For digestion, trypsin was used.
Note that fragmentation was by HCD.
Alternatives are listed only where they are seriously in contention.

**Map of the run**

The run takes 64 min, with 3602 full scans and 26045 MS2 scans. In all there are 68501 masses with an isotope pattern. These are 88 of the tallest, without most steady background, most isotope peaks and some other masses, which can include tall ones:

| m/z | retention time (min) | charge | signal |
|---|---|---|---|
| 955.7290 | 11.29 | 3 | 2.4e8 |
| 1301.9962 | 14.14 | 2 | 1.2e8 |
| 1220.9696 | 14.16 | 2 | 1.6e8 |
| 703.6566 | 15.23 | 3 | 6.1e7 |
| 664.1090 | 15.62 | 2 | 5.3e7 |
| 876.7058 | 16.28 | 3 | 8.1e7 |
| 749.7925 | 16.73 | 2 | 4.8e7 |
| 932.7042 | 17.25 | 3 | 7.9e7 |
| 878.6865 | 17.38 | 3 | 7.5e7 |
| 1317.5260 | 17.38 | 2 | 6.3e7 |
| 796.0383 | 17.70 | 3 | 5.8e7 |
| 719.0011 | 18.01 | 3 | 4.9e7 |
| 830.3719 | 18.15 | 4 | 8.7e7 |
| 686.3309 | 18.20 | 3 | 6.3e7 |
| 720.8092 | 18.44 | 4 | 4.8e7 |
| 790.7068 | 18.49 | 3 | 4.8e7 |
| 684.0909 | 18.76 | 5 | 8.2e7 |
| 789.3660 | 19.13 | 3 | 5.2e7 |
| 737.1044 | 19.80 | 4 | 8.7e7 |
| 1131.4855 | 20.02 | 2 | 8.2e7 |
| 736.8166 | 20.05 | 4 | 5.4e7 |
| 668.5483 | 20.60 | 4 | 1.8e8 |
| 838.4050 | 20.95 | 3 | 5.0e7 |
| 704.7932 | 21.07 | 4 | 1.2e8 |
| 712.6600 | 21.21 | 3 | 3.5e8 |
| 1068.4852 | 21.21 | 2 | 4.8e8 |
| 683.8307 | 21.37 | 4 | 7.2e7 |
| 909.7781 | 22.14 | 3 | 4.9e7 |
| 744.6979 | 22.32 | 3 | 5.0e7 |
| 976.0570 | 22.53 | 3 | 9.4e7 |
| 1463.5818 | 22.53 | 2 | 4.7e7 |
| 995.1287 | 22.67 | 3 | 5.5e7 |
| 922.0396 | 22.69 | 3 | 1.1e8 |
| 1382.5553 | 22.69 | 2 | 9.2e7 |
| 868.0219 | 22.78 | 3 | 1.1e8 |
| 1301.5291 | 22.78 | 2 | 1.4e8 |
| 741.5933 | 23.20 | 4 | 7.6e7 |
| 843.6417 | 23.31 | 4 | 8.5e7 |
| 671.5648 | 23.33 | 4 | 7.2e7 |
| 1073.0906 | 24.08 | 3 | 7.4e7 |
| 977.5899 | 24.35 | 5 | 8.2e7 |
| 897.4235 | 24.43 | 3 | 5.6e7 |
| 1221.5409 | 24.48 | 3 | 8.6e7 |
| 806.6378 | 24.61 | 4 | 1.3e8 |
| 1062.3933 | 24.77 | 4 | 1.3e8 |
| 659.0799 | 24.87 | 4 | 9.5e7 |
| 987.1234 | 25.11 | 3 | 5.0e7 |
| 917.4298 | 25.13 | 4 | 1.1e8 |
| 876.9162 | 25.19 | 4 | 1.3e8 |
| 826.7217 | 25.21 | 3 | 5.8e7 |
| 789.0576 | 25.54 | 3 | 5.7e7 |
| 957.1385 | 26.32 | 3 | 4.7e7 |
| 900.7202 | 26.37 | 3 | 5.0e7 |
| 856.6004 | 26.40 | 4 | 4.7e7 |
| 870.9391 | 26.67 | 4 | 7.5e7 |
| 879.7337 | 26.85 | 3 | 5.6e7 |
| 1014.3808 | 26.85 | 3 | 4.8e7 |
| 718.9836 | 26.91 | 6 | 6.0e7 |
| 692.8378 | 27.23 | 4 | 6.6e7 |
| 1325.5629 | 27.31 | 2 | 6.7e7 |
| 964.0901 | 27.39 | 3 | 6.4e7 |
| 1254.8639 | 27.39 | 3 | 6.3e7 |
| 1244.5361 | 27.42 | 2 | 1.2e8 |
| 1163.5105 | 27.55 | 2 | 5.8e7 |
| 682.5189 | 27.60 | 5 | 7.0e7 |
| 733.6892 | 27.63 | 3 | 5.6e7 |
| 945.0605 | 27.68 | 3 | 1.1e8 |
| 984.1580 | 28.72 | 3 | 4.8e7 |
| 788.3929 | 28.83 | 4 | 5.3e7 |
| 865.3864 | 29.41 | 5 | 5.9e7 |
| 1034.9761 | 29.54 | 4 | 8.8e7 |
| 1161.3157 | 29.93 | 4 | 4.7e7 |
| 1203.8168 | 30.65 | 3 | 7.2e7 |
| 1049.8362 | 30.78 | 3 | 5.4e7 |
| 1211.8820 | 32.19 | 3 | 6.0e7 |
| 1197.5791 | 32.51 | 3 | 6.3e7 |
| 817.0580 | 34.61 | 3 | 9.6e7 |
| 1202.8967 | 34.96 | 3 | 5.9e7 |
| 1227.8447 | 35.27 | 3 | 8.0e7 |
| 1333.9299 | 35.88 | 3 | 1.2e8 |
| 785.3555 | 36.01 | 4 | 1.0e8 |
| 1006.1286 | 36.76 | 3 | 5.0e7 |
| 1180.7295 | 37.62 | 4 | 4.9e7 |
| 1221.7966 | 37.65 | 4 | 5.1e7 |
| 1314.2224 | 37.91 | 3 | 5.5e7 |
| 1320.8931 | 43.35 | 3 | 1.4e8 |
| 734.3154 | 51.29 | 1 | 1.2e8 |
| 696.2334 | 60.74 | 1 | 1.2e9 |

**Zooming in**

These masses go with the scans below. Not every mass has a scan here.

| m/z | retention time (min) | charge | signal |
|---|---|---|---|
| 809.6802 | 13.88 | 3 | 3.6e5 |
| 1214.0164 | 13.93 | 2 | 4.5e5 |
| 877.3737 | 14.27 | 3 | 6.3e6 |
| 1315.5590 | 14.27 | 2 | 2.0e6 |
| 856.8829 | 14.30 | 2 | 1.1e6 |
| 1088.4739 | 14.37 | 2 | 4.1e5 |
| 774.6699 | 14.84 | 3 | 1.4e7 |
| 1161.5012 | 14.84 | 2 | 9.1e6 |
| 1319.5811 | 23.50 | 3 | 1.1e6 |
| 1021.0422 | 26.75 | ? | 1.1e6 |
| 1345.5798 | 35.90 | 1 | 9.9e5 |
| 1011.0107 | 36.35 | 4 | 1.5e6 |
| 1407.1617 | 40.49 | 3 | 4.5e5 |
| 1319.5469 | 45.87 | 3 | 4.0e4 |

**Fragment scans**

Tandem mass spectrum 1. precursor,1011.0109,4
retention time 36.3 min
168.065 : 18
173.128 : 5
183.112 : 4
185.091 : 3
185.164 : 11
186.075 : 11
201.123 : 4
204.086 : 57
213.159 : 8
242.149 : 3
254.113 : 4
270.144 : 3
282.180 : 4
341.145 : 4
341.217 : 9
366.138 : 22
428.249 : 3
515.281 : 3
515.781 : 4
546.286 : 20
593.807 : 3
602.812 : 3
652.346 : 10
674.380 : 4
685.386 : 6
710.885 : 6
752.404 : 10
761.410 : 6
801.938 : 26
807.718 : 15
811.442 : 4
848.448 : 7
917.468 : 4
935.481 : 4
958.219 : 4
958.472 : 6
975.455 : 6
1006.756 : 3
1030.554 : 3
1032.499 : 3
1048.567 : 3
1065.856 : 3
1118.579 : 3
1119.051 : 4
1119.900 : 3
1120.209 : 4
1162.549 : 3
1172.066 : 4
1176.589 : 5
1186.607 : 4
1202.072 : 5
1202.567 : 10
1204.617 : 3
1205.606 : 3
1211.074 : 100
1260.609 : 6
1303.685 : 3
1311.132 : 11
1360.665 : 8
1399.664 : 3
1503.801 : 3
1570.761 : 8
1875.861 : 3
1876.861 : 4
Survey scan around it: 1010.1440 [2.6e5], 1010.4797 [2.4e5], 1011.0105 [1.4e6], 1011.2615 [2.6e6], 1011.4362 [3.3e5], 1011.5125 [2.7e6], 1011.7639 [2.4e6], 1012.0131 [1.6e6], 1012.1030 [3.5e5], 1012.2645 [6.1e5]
What each peak is: no assignments
Peptide matches: unknown

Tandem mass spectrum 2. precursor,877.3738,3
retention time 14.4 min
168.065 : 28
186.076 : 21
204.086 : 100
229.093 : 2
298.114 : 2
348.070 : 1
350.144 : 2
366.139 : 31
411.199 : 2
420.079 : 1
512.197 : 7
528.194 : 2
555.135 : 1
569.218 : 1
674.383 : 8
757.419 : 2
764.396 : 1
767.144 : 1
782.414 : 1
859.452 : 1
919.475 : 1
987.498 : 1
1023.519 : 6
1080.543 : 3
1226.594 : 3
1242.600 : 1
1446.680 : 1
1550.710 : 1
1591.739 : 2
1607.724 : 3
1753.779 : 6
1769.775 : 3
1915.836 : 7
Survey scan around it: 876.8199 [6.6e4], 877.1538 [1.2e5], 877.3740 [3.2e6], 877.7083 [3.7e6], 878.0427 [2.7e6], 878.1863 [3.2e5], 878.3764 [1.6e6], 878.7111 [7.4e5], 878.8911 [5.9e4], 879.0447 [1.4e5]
What each peak is: no assignments
Peptide matches: unassigned

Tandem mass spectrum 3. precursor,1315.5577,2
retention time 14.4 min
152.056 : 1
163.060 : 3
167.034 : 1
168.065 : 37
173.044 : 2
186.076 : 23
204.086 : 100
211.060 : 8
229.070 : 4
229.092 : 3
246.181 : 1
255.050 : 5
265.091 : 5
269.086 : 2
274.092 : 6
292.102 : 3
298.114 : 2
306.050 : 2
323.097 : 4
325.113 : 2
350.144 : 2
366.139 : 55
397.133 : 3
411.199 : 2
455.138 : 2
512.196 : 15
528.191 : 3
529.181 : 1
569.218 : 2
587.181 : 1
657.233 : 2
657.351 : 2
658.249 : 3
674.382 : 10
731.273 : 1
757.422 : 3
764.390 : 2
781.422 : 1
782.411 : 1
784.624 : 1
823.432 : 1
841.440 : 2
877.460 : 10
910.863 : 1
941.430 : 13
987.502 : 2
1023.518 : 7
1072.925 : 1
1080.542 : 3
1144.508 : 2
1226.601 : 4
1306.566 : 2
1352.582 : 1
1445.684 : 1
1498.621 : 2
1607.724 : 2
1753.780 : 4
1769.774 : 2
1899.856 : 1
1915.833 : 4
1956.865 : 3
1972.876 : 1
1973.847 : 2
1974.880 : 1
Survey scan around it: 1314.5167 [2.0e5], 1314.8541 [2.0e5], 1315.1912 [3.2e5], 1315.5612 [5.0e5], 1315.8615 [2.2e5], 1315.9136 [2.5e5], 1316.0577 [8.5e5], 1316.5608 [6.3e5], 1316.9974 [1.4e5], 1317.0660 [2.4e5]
What each peak is:
246.181: y2 +VK
229.092: b3 +GGN
411.199: b5-H2O
168.065: oxonium HexNAc-2H2O
186.076: oxonium HexNAc-H2O
204.086: oxonium HexNAc
366.139: oxonium HexHexNAc
512.196: oxonium HexHexNAcFuc
528.191: oxonium Hex2HexNAc
674.382: Y0
877.460: Y1
1023.518: Y1+Fuc
1080.542: Y2
1226.601: Y2+Fuc
Peptide matches:
1. GGNLSVK, glycosylated (about 1956 Da of glycan, composition uncertain): 90%

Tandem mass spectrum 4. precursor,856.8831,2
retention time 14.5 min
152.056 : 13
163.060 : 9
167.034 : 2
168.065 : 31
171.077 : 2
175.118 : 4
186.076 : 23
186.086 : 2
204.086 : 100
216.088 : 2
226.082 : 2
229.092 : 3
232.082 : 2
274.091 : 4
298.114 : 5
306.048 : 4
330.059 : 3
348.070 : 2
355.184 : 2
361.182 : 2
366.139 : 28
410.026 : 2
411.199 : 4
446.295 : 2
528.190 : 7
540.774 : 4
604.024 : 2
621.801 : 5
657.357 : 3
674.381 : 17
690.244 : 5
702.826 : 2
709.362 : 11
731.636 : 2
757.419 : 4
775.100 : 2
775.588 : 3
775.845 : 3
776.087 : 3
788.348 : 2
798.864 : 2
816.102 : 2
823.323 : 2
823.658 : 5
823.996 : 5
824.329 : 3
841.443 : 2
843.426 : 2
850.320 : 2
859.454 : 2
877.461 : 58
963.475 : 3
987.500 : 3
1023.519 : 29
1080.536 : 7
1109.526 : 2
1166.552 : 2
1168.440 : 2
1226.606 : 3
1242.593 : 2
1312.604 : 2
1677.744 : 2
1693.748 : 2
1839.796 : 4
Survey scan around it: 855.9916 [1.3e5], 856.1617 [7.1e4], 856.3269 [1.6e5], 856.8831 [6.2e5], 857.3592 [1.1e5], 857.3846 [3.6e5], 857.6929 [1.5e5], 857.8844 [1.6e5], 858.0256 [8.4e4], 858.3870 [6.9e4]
What each peak is: no assignments
Peptide matches: not identified

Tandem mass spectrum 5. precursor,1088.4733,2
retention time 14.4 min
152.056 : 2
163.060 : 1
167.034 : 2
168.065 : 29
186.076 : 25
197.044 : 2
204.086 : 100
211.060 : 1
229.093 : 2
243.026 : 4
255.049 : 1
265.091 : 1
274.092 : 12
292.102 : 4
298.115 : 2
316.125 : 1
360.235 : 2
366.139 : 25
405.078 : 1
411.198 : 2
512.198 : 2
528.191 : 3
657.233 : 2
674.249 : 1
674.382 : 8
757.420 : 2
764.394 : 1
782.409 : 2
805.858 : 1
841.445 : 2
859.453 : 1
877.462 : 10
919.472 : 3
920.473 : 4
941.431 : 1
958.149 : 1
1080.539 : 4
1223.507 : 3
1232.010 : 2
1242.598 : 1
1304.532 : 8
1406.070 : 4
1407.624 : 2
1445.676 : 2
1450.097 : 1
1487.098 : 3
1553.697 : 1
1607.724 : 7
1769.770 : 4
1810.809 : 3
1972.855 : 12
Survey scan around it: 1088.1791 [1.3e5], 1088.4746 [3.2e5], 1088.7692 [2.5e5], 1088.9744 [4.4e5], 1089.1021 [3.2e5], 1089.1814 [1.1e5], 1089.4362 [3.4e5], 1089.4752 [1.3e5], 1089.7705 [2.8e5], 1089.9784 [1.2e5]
What each peak is: no assignments
Peptide matches: no peptide assigned

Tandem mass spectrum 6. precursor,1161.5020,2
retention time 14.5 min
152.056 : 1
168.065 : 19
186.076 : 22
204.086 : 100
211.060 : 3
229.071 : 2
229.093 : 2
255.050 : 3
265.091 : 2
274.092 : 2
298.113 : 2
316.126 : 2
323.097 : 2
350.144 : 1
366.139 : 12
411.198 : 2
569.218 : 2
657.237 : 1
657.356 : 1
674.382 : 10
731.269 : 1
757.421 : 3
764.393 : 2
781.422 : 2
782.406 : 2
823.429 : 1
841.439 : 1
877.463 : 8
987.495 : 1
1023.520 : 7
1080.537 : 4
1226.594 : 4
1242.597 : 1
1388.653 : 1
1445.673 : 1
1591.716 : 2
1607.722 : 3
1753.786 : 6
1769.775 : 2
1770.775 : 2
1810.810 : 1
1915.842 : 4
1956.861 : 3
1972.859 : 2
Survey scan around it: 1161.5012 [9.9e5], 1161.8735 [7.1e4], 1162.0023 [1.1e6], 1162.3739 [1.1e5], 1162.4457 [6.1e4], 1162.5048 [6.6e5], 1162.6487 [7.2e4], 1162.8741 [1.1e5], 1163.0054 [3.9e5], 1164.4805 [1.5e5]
What each peak is: no assignments
Peptide matches: no confident match

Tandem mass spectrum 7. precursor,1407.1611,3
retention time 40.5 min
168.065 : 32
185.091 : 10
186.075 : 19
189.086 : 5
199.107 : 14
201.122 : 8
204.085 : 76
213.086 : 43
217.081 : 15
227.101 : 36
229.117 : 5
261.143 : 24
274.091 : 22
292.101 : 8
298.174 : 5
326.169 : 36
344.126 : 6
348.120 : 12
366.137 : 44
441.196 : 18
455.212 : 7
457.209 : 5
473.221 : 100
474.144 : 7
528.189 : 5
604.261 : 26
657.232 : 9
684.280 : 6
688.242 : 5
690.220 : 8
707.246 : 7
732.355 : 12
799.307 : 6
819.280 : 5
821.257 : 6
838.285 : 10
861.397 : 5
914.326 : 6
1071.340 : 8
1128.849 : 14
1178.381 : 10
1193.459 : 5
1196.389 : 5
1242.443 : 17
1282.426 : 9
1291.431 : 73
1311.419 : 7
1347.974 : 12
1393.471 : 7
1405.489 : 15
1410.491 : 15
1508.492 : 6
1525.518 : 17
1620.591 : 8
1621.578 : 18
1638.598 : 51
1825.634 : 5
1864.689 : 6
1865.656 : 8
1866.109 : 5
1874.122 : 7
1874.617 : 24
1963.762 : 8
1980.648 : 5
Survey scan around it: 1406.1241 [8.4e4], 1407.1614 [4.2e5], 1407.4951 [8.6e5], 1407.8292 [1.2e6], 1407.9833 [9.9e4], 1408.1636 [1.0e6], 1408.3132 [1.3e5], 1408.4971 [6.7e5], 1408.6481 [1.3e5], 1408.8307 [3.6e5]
What each peak is:
261.143: y2 +LE
473.221: y4 +PD
604.261: y5 +M
732.355: y6 +K
861.397: y7 +E
1071.340: y18++
1128.849: y19++ +D
1178.381: y20++ +V
1291.431: y22++ +PE
1347.974: y23++ +L
1405.489: y24++ +D
1410.491: b13
1525.518: b14 +D
1638.598: b15 +L
1864.689: b17 +PE
1963.762: b18 +V
1874.122: b33++
455.212: y4-H2O
1242.443: y22-H3PO4++
1282.426: y22-H2O++
185.091: PD-CO internal
199.107: PE-CO internal
201.122: DL-CO internal
213.086: PD internal
227.101: PE internal
229.117: DL internal
326.169: DLP internal
344.126: MPD internal
441.196: PEVD internal
457.209: MPDL internal
1874.617: b33++ iso1
Peptide matches:
1. GYMMDHMGGDEDADLPEVDGADDDS[Phospho]QDS[Phospho]DDEKMPDLE: 75%
2. other: 25%

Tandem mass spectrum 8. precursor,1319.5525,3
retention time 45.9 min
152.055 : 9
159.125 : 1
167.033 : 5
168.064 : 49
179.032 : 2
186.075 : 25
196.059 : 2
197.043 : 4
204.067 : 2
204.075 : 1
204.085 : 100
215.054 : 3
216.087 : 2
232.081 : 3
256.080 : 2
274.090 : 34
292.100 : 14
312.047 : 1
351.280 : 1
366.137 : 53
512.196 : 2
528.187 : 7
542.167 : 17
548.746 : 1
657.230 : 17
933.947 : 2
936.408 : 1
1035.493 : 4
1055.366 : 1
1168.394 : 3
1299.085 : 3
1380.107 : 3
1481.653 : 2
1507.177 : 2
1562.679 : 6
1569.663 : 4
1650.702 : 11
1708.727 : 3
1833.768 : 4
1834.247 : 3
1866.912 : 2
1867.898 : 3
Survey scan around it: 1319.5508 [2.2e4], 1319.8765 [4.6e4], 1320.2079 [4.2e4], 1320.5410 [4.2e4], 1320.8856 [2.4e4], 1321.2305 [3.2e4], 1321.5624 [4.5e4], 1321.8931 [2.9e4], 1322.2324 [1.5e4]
What each peak is: no assignments
Peptide matches: unidentified

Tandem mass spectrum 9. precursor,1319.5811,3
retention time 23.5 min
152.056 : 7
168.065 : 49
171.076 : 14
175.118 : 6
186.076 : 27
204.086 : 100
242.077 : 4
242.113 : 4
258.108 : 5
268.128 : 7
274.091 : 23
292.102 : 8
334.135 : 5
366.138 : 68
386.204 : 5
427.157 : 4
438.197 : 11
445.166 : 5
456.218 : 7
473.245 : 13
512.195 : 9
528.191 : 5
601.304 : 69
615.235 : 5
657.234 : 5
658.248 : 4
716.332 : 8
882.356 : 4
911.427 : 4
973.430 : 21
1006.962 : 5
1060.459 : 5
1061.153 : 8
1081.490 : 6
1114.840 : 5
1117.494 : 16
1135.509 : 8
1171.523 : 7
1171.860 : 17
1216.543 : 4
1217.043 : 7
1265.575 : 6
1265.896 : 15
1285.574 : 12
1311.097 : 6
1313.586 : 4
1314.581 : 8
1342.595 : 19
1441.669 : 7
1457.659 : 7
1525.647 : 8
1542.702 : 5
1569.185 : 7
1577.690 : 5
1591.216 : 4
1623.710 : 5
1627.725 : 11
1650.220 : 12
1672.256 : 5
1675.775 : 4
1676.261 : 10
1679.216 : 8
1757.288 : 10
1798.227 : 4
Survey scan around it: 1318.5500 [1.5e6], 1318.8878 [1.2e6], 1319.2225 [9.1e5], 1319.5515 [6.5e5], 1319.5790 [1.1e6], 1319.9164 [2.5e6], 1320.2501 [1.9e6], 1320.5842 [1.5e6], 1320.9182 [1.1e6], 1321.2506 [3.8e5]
What each peak is: no assignments
Peptide matches: unidentified

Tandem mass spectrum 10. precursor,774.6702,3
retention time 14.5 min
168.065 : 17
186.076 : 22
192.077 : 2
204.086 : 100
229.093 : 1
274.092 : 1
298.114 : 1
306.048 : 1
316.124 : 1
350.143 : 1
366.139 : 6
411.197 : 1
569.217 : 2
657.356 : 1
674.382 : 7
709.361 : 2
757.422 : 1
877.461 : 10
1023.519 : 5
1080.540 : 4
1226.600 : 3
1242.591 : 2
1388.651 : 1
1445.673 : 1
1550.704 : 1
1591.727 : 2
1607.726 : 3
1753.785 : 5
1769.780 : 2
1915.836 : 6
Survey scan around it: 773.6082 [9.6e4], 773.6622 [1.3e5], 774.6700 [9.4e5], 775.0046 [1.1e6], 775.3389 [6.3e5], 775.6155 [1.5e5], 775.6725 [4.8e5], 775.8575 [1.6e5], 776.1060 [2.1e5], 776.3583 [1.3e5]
What each peak is: no assignments
Peptide matches: no reliable match

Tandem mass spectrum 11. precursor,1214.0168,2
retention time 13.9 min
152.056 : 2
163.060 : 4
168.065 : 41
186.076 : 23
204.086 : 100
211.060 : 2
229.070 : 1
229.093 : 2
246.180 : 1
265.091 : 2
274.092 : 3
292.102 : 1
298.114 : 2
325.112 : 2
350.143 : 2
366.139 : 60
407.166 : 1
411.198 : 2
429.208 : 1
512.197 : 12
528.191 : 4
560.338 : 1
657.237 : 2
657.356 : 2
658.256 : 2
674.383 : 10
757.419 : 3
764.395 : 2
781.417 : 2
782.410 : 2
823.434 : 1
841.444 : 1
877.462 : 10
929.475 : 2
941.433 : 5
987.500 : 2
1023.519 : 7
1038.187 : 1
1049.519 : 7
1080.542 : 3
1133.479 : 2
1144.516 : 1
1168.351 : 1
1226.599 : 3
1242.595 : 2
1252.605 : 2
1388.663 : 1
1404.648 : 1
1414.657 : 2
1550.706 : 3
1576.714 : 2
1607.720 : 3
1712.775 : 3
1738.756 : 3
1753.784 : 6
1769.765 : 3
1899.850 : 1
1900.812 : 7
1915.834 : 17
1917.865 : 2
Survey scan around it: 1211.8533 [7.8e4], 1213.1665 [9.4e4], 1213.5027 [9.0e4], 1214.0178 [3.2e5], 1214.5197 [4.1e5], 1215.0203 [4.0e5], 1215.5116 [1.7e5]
What each peak is:
246.180: y2 +VK
560.338: y5 +NLS
229.093: b3 +GGN
429.208: b5 +LS
411.198: b5-H2O
168.065: oxonium HexNAc-2H2O
186.076: oxonium HexNAc-H2O
204.086: oxonium HexNAc
366.139: oxonium HexHexNAc
512.197: oxonium HexHexNAcFuc
528.191: oxonium Hex2HexNAc
674.383: Y0
877.462: Y1
1023.519: Y1+Fuc
1080.542: Y2
1226.599: Y2+Fuc
1242.595: Y3
1404.648: Y4
Peptide matches:
1. GGNLSVK carrying about 1753 Da of N-glycan of unsettled composition: 90%

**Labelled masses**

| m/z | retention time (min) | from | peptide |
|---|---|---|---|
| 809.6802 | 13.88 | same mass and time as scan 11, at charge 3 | GGNLSVK, glycosylated (about 1753 Da of glycan, composition uncertain) |
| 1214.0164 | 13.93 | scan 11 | GGNLSVK, glycosylated (about 1753 Da of glycan, composition uncertain) |
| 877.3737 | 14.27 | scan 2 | unknown |
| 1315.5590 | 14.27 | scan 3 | GGNLSVK, glycosylated (about 1956 Da of glycan, composition uncertain) |
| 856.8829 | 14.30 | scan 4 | unknown |
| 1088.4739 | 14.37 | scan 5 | unknown |
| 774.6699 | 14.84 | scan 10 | unknown |
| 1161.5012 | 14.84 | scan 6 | unknown |
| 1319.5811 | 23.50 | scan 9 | unknown |
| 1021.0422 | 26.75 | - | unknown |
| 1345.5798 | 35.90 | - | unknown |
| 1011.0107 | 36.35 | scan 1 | unknown |
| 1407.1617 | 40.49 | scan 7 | GYMMDHMGGDEDADLPEVDGADDDS[Phospho]QDS[Phospho]DDEKMPDLE (uncertain) |
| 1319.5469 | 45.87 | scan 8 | unknown |